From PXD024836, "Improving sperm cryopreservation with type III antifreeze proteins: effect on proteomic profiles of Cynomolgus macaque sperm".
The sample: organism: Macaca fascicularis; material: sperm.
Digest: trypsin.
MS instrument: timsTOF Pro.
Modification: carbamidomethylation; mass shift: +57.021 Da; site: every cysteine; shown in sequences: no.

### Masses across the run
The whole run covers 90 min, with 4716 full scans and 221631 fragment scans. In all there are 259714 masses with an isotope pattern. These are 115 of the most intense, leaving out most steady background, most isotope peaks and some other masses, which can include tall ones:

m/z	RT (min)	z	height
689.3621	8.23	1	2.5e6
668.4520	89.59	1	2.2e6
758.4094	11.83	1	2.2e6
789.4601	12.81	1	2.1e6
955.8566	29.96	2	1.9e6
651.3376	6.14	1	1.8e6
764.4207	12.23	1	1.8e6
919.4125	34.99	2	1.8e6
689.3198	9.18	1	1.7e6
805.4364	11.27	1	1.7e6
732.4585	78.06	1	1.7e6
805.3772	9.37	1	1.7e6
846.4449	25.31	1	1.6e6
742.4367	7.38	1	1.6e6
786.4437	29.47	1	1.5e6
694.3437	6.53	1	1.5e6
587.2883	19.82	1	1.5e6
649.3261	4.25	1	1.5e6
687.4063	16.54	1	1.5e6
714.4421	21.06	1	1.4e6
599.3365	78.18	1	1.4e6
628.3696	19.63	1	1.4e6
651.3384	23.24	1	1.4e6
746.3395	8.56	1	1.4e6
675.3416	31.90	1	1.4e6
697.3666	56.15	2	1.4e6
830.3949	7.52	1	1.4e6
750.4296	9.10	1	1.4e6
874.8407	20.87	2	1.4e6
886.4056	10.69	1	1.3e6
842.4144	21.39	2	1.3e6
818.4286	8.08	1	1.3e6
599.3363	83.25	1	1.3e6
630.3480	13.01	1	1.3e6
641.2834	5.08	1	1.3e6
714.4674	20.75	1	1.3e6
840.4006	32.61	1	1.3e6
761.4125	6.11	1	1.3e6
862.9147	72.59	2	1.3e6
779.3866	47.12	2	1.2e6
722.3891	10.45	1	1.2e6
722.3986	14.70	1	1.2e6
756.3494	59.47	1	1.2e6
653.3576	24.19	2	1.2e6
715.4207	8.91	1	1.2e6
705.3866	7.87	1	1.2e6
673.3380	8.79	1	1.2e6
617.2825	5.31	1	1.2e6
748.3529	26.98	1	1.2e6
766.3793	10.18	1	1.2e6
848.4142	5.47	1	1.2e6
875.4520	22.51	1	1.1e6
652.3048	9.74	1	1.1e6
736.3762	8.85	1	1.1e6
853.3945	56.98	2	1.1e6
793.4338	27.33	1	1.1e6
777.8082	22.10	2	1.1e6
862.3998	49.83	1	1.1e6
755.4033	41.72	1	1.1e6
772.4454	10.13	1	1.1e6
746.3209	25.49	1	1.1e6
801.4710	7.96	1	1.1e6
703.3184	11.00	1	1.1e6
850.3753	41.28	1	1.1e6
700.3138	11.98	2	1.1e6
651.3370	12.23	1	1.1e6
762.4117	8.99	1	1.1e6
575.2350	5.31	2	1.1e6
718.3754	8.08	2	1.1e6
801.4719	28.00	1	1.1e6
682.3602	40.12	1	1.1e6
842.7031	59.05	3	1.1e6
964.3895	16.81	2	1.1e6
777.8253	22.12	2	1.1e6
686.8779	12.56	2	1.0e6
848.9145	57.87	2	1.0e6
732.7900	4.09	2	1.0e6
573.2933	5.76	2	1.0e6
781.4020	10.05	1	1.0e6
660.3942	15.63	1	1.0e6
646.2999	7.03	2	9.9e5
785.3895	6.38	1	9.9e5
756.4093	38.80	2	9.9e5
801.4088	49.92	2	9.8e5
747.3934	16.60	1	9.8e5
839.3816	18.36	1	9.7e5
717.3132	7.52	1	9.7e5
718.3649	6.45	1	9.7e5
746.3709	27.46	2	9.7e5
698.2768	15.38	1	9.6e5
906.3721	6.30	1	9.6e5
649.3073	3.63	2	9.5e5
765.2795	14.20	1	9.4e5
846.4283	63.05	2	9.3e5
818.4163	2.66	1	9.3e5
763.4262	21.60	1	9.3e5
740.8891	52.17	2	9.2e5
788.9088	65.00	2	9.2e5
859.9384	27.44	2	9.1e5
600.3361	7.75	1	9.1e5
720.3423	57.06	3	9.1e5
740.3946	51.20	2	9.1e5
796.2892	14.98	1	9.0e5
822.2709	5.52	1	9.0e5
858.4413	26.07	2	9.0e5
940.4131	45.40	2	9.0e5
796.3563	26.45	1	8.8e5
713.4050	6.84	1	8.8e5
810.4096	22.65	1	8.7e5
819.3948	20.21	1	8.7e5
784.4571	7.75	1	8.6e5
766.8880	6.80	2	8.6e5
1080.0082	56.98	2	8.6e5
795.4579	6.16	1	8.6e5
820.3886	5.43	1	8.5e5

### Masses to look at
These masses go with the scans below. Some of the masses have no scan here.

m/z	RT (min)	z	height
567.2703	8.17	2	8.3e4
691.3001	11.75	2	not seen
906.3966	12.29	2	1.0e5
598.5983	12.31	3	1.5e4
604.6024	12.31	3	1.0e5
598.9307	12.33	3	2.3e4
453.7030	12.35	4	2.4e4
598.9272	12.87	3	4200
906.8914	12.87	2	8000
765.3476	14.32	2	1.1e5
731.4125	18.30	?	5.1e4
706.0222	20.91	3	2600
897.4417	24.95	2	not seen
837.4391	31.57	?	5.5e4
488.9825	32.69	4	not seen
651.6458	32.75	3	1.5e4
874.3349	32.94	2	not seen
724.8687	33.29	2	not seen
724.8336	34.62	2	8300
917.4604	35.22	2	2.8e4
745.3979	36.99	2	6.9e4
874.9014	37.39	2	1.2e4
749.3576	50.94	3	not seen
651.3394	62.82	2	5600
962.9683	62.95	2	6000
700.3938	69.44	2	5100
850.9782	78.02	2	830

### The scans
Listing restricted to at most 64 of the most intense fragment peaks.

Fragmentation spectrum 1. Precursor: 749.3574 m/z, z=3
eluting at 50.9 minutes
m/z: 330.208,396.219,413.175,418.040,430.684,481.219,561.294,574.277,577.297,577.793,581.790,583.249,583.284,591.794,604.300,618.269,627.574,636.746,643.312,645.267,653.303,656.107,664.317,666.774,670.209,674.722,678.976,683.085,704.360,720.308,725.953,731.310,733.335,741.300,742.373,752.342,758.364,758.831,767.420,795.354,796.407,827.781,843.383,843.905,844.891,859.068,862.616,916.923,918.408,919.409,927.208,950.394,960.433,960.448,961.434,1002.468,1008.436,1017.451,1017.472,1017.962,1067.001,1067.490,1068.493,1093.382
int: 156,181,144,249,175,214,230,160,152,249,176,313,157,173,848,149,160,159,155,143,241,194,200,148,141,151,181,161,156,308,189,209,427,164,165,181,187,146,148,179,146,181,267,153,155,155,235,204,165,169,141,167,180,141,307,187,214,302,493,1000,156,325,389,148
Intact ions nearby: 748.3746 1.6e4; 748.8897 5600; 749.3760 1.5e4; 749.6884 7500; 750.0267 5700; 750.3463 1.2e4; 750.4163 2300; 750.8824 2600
Best candidate: LVNSFPHHTFFWEGLDGSR
Estimated probability: 90%
What each peak is: [(396.219, "b4-H2O"), (481.219, "int. FFW"), (561.294, "b5"), (581.790, "b10-H2O^2"), (604.300, "y6"), (664.317, "b11^2"), (733.335, "y7"), (843.383, "y14^2"), (916.923, "y15^2"), (919.409, "y8"), (960.448, "y16^2"), (1008.436, "y17-H2O^2"), (1017.472, "y17^2"), (1067.001, "y18^2")]

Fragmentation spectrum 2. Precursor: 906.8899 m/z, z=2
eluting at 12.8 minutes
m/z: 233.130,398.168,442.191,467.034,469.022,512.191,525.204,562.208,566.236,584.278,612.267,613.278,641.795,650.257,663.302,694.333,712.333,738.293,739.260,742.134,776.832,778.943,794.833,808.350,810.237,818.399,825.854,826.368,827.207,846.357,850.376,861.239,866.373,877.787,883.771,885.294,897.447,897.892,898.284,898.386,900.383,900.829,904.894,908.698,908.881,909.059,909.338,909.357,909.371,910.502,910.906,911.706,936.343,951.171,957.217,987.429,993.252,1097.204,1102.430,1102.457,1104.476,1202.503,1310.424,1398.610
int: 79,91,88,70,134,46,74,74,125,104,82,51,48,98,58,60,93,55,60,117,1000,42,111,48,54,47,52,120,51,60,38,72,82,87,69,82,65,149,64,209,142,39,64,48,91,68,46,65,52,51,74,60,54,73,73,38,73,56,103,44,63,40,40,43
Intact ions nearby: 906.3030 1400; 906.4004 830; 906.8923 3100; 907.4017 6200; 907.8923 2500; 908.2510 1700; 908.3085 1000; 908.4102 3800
Best candidate: YPHDVVN[Deamidated]HLSCDEAR
Estimated probability: 30%
What each peak is: [(233.130, "a2"), (584.278, "a5"), (612.267, "b5"), (641.795, "y11-H2O^2"), (650.257, "y5"), (776.832, "y13^2"), (808.350, "b7-H2O"), (826.368, "b7"), (850.376, "y7"), (897.892, "p-H2O^2"), (898.386, "p-NH3^2"), (987.429, "y8"), (1102.457, "y9"), (1398.610, "y12-NH3")]

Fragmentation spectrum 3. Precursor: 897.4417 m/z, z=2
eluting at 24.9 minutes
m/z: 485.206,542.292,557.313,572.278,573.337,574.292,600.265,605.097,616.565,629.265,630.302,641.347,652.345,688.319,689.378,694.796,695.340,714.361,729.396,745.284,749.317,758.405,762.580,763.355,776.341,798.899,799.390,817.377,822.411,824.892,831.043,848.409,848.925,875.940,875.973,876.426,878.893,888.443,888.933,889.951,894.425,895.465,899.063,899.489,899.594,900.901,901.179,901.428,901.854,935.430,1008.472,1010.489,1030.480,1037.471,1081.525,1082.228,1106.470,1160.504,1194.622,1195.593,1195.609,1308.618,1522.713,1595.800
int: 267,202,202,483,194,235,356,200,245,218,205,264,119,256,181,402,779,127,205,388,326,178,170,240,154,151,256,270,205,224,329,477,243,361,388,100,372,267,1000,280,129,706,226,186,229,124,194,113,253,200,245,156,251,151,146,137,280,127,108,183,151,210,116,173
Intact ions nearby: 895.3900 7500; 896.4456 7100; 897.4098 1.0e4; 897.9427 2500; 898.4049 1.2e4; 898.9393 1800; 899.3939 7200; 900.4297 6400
Best candidate: TPCQLLADHANSPNKK
Estimated probability: 80%
What each peak is: [(573.337, "y5"), (695.340, "b6-H2O"), (758.405, "y7"), (888.443, "p-H2O^2"), (888.933, "p-NH3^2"), (895.465, "y8"), (1010.489, "y9"), (1081.525, "y10"), (1194.622, "y11"), (1308.618, "b12"), (1595.800, "y14")]

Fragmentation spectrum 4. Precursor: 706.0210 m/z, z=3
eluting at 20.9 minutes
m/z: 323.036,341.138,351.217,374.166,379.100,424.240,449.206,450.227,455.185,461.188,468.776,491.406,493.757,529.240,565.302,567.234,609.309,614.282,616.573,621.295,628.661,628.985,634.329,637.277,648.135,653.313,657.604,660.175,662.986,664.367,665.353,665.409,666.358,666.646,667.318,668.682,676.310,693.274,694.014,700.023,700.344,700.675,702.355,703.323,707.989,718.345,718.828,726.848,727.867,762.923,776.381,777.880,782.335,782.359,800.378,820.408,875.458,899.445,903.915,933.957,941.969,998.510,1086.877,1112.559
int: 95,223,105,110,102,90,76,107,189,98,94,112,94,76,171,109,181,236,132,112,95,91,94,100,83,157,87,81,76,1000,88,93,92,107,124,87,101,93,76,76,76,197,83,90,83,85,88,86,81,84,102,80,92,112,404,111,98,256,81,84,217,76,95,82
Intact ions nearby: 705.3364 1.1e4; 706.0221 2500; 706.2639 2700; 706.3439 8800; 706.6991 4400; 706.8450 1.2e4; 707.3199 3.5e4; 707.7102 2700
Best candidate: NTHIVVPNENVVSVHQDSK
Estimated probability: 99%
What each peak is: [(341.138, "int. PNE"), (449.206, "b4-NH3"), (450.227, "y8^2"), (455.185, "int. PNEN"), (565.302, "b5"), (609.309, "b11^2"), (614.282, "y5"), (621.295, "y11^2"), (634.329, "y17^3"), (653.313, "int. PNENVV"), (664.367, "b6"), (700.023, "p-H2O^3"), (700.344, "p-NH3^3"), (702.355, "b13^2"), (726.848, "y13^2"), (776.381, "y14^2"), (800.378, "y7"), (875.458, "b8"), (899.445, "y8"), (941.969, "b17^2"), (998.510, "y9"), (1112.559, "y10")]

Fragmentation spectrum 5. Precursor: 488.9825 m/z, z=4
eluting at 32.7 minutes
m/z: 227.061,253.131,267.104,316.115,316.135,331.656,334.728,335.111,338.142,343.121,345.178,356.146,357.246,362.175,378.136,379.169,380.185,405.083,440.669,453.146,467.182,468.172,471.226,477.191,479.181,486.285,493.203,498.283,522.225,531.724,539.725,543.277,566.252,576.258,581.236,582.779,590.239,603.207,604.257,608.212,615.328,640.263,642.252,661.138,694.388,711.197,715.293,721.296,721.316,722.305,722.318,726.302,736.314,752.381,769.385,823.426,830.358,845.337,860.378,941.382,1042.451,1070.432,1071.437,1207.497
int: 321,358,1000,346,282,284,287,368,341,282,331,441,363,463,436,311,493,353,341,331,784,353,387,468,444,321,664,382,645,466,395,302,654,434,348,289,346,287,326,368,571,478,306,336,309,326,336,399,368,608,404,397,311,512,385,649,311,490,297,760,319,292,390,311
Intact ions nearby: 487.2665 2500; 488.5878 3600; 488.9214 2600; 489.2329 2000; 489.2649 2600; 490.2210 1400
Best candidate: FLEHPEDYVAHEEPLK
Estimated probability: 90%
What each peak is: [(357.246, "y3"), (486.285, "y4"), (543.277, "y9^2"), (615.328, "y5"), (752.381, "y6"), (823.426, "y7")]

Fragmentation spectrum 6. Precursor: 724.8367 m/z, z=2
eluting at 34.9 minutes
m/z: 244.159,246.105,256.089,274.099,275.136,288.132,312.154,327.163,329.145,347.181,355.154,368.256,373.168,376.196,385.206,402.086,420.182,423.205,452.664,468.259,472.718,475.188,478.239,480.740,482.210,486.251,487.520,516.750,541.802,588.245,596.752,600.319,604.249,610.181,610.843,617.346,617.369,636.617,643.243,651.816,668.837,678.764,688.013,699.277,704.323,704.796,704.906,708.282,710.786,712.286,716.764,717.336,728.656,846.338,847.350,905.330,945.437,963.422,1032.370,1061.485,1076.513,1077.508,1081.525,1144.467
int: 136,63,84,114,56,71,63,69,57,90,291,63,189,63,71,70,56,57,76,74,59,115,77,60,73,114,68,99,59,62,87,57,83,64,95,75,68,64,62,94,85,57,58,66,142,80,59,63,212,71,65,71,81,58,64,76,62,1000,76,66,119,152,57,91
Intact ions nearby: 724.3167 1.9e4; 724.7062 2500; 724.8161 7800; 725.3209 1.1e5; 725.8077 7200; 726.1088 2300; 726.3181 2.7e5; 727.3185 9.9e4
Best candidate: GDTVIPYHEDFR
Estimated probability: 45%
What each peak is: [(246.105, "a3"), (256.089, "b3-H2O"), (274.099, "b3"), (355.154, "b4-H2O"), (373.168, "b4"), (420.182, "y3-NH3"), (482.210, "y7^2"), (486.251, "b5"), (963.422, "y7"), (1076.513, "y8"), (1077.508, "y8 isotope")]

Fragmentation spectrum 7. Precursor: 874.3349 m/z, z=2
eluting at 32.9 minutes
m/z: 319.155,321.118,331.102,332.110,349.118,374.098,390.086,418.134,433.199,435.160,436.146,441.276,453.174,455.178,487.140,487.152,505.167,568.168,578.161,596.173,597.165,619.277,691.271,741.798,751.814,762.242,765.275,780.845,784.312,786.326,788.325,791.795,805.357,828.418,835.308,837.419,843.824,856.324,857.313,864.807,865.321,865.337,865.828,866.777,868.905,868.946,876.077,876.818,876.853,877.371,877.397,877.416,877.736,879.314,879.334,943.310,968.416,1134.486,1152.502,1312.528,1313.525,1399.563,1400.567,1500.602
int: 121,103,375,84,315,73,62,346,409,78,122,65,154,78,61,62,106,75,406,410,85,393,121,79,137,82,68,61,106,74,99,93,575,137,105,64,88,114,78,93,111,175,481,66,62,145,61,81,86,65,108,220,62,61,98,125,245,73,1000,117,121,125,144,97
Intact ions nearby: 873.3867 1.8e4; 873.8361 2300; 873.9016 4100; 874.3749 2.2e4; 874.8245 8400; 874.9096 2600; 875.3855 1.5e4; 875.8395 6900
Best candidate: CSTSCPSYWWNGDK
Estimated probability: 99%
What each peak is: [(319.155, "y3"), (321.118, "a3"), (331.102, "b3-H2O"), (349.118, "b3"), (418.134, "b4-H2O"), (433.199, "y4"), (436.146, "b4"), (578.161, "b5-H2O"), (596.173, "b5"), (619.277, "y5"), (691.271, "y11-H2O^2"), (741.798, "y12-H2O^2"), (762.242, "b7-H2O"), (788.325, "y6-NH3"), (805.357, "y6"), (865.337, "p-H2O^2"), (865.828, "p-NH3^2"), (943.310, "b8"), (968.416, "y7"), (1134.486, "y9-H2O"), (1152.502, "y9"), (1312.528, "y10"), (1313.525, "y10 isotope"), (1399.563, "y11"), (1400.567, "y11 isotope"), (1500.602, "y12")]

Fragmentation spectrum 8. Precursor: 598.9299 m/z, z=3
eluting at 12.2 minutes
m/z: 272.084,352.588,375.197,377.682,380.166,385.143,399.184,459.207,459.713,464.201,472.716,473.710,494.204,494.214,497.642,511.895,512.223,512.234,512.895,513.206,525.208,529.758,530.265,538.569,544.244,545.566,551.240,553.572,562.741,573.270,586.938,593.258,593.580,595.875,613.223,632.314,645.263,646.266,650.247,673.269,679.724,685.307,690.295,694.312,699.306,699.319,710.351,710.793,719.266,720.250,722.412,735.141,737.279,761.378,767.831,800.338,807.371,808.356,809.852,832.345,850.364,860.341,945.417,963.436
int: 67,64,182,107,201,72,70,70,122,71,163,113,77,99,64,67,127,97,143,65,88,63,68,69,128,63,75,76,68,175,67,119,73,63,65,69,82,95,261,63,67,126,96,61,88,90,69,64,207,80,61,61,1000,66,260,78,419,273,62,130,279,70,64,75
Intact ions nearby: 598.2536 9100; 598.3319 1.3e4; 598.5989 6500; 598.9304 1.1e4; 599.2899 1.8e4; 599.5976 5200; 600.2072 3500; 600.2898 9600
Best candidate: unidentified

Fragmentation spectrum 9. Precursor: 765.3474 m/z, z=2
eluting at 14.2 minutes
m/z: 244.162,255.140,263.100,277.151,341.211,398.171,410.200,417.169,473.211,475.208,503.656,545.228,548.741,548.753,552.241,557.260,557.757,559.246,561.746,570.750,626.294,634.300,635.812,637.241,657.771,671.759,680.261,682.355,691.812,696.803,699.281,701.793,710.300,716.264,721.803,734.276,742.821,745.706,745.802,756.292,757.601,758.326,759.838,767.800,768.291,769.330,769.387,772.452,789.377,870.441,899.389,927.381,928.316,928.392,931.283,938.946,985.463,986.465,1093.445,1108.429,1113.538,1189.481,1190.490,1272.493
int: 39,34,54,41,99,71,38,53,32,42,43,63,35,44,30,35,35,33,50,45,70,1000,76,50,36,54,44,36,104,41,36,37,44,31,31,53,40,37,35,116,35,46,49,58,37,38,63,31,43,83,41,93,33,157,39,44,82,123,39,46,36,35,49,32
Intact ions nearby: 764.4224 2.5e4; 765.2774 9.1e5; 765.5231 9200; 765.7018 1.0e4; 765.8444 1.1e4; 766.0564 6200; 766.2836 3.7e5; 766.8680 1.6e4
Best candidate: FDPGQDTYQHPPK
Estimated probability: 99%
What each peak is: [(244.162, "y2"), (263.100, "b2"), (341.211, "y3"), (417.169, "b4"), (545.228, "b5"), (548.753, "y9-NH3^2"), (557.260, "y9^2"), (557.757, "y9^2 isotope"), (634.300, "y11^2"), (691.812, "y12^2"), (769.387, "y6"), (870.441, "y7"), (985.463, "y8"), (1113.538, "y9"), (1189.481, "b10"), (1190.490, "b10 isotope")]

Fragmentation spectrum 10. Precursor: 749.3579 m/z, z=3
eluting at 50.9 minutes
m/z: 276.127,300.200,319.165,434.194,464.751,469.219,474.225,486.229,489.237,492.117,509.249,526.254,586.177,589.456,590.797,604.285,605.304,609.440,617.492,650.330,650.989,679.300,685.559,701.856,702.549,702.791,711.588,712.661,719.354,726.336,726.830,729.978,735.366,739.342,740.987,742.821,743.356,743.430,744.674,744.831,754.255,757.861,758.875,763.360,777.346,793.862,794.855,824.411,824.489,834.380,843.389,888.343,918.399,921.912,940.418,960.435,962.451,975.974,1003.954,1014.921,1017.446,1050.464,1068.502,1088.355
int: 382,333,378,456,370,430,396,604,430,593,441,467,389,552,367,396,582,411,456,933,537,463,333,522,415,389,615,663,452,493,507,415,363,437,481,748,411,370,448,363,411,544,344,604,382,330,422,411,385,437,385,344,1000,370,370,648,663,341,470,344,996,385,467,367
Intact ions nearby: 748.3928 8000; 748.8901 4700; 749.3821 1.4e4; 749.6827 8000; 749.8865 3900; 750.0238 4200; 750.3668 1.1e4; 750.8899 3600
Best candidate: LVNSFPHHTFFWEGLDGSR
Estimated probability: 70%
What each peak is: [(319.165, "y3"), (434.194, "y4"), (590.797, "b10^2"), (726.336, "y12^2"), (743.356, "p-H2O^3"), (794.855, "y13^2"), (834.380, "y14-H2O^2"), (843.389, "y14^2"), (960.435, "y16^2"), (1017.446, "y17^2")]

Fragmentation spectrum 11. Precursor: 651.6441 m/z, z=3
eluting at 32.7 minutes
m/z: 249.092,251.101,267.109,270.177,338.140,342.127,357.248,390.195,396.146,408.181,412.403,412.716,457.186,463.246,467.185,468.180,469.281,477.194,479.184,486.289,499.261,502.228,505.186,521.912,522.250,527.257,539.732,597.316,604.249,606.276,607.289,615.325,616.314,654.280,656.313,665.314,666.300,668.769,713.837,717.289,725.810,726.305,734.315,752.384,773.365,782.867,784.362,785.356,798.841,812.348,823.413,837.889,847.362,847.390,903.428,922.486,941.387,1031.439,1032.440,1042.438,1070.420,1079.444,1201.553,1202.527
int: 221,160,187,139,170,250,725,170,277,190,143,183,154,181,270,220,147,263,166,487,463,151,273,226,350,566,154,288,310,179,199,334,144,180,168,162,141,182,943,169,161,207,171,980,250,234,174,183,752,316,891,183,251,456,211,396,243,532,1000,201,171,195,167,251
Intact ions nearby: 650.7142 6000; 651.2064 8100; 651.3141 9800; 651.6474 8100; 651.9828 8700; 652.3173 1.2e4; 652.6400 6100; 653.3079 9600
Same neutral mass as scan 5, at another charge and at about the same time. The peaks in common include that scan's y3, y4, y5, y6 and y7.
Best candidate: FLEHPEDYVAHEEPLK
Estimated probability: 99%
What each peak is: [(338.140, "int. AHE"), (342.127, "int. PED"), (357.248, "y3"), (390.195, "b3"), (396.146, "int. HEE"), (467.185, "int. AHEE"), (479.184, "int. HPED"), (486.289, "y4"), (499.261, "a4"), (505.186, "int. PEDY"), (521.912, "y13^3"), (522.250, "y13^3 isotope"), (527.257, "b4"), (597.316, "y5-H2O"), (615.325, "y5"), (656.313, "y11-H2O^2"), (665.314, "y11^2"), (713.837, "y12^2"), (734.315, "b12^2"), (752.384, "y6"), (773.365, "y13-H2O^2"), (798.841, "b13^2"), (823.413, "y7"), (837.889, "y14-H2O^2"), (847.362, "b14^2"), (903.428, "y15^2"), (922.486, "y8"), (1031.439, "b8"), (1201.553, "b10")]

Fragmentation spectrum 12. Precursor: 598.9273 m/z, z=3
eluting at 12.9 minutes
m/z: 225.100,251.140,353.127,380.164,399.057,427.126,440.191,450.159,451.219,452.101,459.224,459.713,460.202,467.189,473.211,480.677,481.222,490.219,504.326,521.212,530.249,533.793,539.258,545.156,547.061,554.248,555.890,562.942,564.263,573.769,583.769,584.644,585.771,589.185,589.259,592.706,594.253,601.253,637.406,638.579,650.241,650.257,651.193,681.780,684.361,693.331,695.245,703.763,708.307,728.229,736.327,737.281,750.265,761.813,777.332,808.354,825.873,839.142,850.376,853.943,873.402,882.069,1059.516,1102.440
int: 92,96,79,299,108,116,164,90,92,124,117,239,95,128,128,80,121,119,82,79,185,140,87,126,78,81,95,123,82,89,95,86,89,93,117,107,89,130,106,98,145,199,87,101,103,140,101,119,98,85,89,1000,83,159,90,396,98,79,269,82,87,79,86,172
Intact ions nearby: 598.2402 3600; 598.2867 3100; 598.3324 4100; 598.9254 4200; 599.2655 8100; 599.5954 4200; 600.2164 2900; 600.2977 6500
Best candidate: YPHDVVN[Ammonia-loss]HLSCDEAR
Estimated probability: 35%
What each peak is: [(380.164, "b3-H2O"), (473.211, "b8^2"), (490.219, "y4"), (564.263, "b10-H2O^2"), (594.253, "b5-H2O"), (650.257, "y5"), (693.331, "b6-H2O"), (737.281, "y6"), (808.354, "b7"), (850.376, "y7")]

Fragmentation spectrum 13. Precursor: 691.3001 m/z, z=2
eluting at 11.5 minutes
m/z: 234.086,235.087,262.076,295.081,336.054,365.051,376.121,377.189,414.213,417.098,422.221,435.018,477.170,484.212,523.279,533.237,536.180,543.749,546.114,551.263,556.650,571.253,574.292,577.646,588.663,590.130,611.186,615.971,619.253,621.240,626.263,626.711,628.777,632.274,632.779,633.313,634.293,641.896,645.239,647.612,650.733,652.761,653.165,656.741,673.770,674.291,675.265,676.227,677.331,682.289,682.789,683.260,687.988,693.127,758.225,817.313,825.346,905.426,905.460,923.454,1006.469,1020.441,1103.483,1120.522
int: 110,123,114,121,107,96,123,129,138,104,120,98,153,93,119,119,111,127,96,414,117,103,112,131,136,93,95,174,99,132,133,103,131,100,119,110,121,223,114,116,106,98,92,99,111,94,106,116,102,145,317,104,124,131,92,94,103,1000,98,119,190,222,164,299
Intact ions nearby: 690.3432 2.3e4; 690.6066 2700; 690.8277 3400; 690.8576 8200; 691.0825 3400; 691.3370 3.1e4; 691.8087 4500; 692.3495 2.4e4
Best candidate: TCNTPWAESSTK
Estimated probability: 85%
What each peak is: [(234.086, "a2"), (376.121, "b3"), (422.221, "y4"), (477.170, "b4"), (484.212, "int. PWAE"), (551.263, "y5"), (632.274, "y11-NH3^2"), (632.779, "y11-NH3^2 isotope"), (682.289, "p-H2O^2"), (682.789, "p-NH3^2"), (905.426, "y8"), (1006.469, "y9"), (1103.483, "y10-NH3"), (1120.522, "y10")]

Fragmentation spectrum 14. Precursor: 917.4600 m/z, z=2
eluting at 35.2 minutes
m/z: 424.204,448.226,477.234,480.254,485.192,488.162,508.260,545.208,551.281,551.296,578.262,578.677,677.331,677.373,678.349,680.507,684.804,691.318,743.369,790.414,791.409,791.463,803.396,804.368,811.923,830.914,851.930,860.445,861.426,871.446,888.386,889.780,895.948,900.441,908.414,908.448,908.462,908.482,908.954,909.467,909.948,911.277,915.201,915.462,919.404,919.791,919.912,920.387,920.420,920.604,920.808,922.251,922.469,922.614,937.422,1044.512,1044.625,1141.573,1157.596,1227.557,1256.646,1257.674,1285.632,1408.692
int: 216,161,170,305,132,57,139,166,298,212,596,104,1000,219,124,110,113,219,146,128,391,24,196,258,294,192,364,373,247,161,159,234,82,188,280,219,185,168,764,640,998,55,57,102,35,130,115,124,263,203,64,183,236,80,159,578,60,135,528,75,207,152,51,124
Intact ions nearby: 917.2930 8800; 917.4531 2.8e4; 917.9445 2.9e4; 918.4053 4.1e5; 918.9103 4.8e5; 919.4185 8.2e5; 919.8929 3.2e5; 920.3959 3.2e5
Best candidate: NPQTHVIENLHAAAYR
Estimated probability: 99%
What each peak is: [(480.254, "y4"), (551.296, "y5"), (578.262, "b5"), (677.331, "b6"), (790.414, "b7"), (803.396, "y14-NH3^2"), (811.923, "y14^2"), (851.930, "y15-NH3^2"), (860.445, "y15^2"), (908.462, "p-H2O^2"), (908.954, "p-NH3^2"), (915.462, "y8"), (1044.512, "y9"), (1157.596, "y10"), (1256.646, "y11"), (1408.692, "b13-NH3")]

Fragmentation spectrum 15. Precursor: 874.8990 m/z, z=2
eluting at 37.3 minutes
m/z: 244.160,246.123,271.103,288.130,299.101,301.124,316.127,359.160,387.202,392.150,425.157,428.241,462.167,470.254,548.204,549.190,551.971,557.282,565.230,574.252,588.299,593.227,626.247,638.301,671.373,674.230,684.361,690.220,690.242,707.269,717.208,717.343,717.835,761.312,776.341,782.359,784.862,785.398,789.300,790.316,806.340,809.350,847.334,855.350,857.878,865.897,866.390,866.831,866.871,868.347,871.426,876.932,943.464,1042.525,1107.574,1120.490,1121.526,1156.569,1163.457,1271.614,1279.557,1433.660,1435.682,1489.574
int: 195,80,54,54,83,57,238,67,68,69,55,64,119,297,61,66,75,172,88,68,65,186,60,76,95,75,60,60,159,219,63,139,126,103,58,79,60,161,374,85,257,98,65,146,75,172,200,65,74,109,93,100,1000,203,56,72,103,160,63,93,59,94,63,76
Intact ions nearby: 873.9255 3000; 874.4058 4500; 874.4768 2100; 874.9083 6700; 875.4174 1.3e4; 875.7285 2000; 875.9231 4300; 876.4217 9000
Best candidate: WEYNNVGTDLSPEPK
Estimated probability: 99%
What each peak is: [(244.160, "y2"), (288.130, "a2"), (316.127, "b2"), (392.150, "int. YNN"), (470.254, "y4"), (557.282, "y5"), (565.230, "a4"), (593.227, "b4"), (690.242, "b5-NH3"), (707.269, "b5"), (717.343, "y13^2"), (785.398, "y7"), (789.300, "b6-NH3"), (806.340, "b6"), (865.897, "p-H2O^2"), (866.390, "p-NH3^2"), (943.464, "y9"), (1042.525, "y10"), (1156.569, "y11"), (1279.557, "b11"), (1433.660, "y13")]

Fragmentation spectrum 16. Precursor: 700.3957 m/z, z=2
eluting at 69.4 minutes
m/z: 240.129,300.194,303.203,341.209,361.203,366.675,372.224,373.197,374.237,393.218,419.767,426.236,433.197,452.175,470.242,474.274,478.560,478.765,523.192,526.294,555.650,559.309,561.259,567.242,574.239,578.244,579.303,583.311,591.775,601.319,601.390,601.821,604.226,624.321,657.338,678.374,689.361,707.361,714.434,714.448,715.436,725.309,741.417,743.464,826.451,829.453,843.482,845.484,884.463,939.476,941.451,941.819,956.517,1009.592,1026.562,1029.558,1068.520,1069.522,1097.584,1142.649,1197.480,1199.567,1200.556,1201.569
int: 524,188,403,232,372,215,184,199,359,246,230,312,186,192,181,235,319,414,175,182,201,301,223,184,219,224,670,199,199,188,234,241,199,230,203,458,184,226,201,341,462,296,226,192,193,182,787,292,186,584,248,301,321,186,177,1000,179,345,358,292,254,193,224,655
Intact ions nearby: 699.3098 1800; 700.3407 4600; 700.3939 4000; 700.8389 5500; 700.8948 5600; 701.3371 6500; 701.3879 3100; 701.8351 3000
Best candidate: ASVLWENLLAVGK
Estimated probability: 99%
What each peak is: [(240.129, "b3-H2O"), (303.203, "y3"), (374.237, "y4"), (714.448, "y7"), (826.451, "y8-NH3"), (843.482, "y8"), (1026.562, "b9"), (1029.558, "y9"), (1097.584, "b10"), (1142.649, "y10")]

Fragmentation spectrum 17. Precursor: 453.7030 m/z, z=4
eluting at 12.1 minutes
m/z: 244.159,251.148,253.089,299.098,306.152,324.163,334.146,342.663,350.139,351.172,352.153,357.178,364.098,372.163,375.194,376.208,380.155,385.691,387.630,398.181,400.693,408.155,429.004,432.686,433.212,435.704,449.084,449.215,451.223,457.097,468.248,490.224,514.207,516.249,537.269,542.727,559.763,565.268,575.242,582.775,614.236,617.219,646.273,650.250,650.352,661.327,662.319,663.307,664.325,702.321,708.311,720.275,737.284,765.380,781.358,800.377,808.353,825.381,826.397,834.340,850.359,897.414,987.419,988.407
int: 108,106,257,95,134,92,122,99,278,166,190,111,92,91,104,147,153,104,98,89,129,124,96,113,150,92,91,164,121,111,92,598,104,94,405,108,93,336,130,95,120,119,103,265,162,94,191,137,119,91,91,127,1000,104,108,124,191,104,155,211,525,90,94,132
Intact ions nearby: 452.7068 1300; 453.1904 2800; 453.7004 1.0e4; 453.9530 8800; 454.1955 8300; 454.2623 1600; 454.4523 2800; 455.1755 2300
Best candidate: YPHDVVNHLSCDEAR
Estimated probability: 99%
What each peak is: [(351.172, "int. VNH"), (357.178, "y3-H2O"), (375.194, "y3"), (398.181, "b3"), (451.223, "int. HDVV"), (490.224, "y4"), (542.727, "y9-NH3^2"), (650.250, "y5"), (662.319, "int. PHDVVN"), (737.284, "y6"), (808.353, "b7-NH3"), (825.381, "b7"), (850.359, "y7"), (987.419, "y8")]

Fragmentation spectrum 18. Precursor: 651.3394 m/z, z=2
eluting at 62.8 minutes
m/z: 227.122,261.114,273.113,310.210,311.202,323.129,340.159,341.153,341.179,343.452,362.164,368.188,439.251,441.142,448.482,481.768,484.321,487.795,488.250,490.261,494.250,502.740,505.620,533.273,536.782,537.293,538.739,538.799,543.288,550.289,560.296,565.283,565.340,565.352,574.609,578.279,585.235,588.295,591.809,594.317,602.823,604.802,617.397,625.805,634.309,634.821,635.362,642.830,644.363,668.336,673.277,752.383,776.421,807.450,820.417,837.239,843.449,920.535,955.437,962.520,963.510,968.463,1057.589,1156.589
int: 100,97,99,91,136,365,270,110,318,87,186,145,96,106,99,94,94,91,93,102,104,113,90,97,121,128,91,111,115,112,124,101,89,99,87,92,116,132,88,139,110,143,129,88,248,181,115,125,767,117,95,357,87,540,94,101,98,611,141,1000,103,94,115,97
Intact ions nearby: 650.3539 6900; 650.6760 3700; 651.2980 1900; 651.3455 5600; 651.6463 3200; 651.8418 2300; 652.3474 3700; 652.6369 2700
Best candidate: NPQPITTFQQK
Estimated probability: 45%
What each peak is: [(323.129, "b3-NH3"), (340.159, "b3"), (368.188, "y6-NH3^2"), (481.768, "y8^2"), (533.273, "b5-NH3"), (536.782, "y9-H2O^2"), (550.289, "b5"), (594.317, "y10^2"), (634.309, "b6-NH3"), (642.830, "p-NH3^2"), (752.383, "b7"), (962.520, "y8")]

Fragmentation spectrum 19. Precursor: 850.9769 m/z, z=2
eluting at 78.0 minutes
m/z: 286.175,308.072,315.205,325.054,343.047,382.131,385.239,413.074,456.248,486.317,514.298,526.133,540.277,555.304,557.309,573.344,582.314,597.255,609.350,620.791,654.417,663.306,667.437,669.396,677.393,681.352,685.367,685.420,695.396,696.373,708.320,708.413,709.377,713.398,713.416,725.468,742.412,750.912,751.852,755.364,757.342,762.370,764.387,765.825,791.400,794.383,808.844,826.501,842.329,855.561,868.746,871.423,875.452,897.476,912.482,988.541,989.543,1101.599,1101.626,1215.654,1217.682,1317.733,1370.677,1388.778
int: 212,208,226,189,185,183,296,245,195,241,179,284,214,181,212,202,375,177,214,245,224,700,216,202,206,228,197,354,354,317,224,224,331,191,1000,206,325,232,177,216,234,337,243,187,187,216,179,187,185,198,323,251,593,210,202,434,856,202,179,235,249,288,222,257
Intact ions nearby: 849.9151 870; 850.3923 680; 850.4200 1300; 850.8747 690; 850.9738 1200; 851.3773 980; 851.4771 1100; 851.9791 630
Best candidate: TVIATNILLVDEIMR
Estimated probability: 99%
What each peak is: [(385.239, "b4"), (582.314, "b6-H2O"), (663.306, "y5"), (685.367, "y12-H2O^2"), (685.420, "a7"), (695.396, "b7-H2O"), (696.373, "b7-NH3"), (713.416, "b7"), (742.412, "y13-NH3^2"), (750.912, "y13^2"), (762.370, "y6"), (826.501, "b8"), (875.452, "y7"), (988.541, "y8"), (1101.626, "y9"), (1215.654, "y10")]

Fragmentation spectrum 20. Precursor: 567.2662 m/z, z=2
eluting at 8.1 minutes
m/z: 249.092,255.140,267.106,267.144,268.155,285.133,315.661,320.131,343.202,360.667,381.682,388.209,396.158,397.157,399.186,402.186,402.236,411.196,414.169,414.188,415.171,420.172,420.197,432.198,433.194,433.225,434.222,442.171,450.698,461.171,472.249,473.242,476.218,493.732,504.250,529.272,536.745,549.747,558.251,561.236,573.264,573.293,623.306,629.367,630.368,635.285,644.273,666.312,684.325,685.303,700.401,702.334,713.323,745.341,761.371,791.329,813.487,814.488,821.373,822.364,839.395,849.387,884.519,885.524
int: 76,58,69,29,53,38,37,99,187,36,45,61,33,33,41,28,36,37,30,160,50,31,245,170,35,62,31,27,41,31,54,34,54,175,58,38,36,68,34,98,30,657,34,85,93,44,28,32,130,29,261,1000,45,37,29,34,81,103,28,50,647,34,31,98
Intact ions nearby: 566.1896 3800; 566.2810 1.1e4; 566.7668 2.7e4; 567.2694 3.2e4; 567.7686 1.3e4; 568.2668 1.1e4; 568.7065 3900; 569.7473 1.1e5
Best candidate: FFHETEAPR
Estimated probability: 99%
What each peak is: [(255.140, "y2-NH3"), (267.106, "int. HE"), (267.144, "a2"), (285.133, "int. FH"), (343.202, "y3"), (399.186, "int. TEAP"), (411.196, "y7-H2O^2"), (414.169, "int. FHE"), (414.188, "b3-H2O"), (420.197, "y7^2"), (432.198, "b3"), (472.249, "y4"), (493.732, "y8^2"), (558.251, "p-H2O^2"), (561.236, "b4"), (573.293, "y5"), (644.273, "b5-H2O"), (684.325, "y6-H2O"), (685.303, "y6-NH3"), (702.334, "y6"), (791.329, "b6"), (821.373, "y7-H2O"), (822.364, "y7-NH3"), (839.395, "y7")]

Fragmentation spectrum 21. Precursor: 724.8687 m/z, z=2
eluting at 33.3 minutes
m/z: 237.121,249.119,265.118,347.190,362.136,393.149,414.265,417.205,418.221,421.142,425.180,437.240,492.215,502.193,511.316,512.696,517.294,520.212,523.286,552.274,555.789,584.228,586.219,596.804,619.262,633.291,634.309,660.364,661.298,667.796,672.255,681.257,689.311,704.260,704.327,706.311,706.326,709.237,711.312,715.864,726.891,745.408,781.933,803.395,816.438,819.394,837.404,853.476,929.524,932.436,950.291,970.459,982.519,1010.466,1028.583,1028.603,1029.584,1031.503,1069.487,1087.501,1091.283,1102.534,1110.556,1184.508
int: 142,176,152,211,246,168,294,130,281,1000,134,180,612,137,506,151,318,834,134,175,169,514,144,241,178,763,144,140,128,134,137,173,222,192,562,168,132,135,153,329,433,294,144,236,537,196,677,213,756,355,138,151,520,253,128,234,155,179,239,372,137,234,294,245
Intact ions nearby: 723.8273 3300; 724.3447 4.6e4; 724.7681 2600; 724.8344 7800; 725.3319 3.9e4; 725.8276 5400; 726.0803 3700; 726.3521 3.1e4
Best candidate: [Gln->pyro-Glu]-QDGHVLAVEVAAEK
Estimated probability: 99%
What each peak is: [(347.190, "y3"), (393.149, "a4"), (418.221, "y4"), (421.142, "b4"), (492.215, "a5"), (502.193, "b5-H2O"), (517.294, "y5"), (520.212, "b5"), (633.291, "b6"), (704.327, "b7"), (715.864, "p-H2O^2"), (745.408, "y7"), (803.395, "b8"), (816.438, "y8"), (929.524, "y9"), (932.436, "b9"), (1028.603, "y10"), (1031.503, "b10"), (1102.534, "b11")]

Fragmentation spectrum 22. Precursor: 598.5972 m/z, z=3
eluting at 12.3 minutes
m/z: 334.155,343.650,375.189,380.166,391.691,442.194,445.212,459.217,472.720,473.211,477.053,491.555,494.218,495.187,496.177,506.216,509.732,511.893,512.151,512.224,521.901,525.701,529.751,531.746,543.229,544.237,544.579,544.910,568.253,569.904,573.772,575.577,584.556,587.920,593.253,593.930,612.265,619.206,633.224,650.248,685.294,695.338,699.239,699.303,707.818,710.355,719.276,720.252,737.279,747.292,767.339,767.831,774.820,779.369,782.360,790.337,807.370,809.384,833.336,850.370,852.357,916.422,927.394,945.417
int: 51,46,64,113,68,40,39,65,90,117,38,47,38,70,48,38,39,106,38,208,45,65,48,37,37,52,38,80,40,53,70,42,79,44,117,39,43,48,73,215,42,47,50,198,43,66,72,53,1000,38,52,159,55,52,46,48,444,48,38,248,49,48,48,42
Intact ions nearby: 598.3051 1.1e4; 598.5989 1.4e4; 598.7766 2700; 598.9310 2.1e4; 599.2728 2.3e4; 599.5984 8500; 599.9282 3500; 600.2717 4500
Best candidate: unassigned

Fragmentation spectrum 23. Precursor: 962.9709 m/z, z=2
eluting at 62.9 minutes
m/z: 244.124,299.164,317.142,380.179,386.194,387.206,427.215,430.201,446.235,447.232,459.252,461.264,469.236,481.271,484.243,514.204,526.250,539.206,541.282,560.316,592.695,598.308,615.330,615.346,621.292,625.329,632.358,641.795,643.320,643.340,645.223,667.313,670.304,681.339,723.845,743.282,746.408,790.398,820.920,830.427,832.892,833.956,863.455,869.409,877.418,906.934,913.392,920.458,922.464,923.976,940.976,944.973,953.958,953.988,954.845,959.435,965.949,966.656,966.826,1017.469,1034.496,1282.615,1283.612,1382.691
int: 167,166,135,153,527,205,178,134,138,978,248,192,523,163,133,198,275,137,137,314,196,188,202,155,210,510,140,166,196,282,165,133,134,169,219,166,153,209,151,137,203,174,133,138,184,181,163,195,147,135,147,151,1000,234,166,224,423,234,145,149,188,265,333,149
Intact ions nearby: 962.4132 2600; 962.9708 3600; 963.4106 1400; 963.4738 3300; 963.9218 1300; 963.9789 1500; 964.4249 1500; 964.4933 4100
Best candidate: LGSGATGVFTNSSWLWNK
Estimated probability: 90%
What each peak is: [(244.124, "y2-NH3"), (317.142, "int. SGAT"), (430.201, "y3-NH3"), (447.232, "y3"), (469.236, "b6-H2O"), (526.250, "b7-H2O"), (560.316, "y4"), (615.346, "a8"), (625.329, "b8-H2O"), (643.340, "b8"), (746.408, "y5"), (790.398, "b9"), (869.409, "y16-NH3^2"), (920.458, "y7"), (953.988, "p-H2O^2"), (1017.469, "y8-NH3"), (1034.496, "y8"), (1282.615, "y10"), (1283.612, "y10 isotope")]

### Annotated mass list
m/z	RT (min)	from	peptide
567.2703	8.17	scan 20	FFHETEAPR
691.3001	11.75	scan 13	TCNTPWAESSTK
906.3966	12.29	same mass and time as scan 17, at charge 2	YPHDVVNHLSCDEAR
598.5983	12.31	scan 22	unknown
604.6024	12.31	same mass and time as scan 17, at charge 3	YPHDVVNHLSCDEAR
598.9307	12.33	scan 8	unknown
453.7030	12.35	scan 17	YPHDVVNHLSCDEAR
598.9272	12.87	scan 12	YPHDVVN[Ammonia-loss]HLSCDEAR (only a guess)
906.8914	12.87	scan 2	YPHDVVN[Deamidated]HLSCDEAR (only a guess)
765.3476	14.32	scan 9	FDPGQDTYQHPPK
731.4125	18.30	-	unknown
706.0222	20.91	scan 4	NTHIVVPNENVVSVHQDSK
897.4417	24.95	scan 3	TPCQLLADHANSPNKK (uncertain)
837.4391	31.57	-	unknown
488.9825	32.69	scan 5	FLEHPEDYVAHEEPLK
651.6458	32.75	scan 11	FLEHPEDYVAHEEPLK
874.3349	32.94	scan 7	CSTSCPSYWWNGDK
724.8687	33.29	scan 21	[Gln->pyro-Glu]-QDGHVLAVEVAAEK
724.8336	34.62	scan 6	GDTVIPYHEDFR (only a guess)
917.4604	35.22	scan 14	NPQTHVIENLHAAAYR
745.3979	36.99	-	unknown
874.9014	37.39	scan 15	WEYNNVGTDLSPEPK
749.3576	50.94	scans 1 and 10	LVNSFPHHTFFWEGLDGSR
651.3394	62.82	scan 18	NPQPITTFQQK (only a guess)
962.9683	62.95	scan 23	LGSGATGVFTNSSWLWNK
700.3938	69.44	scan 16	ASVLWENLLAVGK
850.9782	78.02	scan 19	TVIATNILLVDEIMR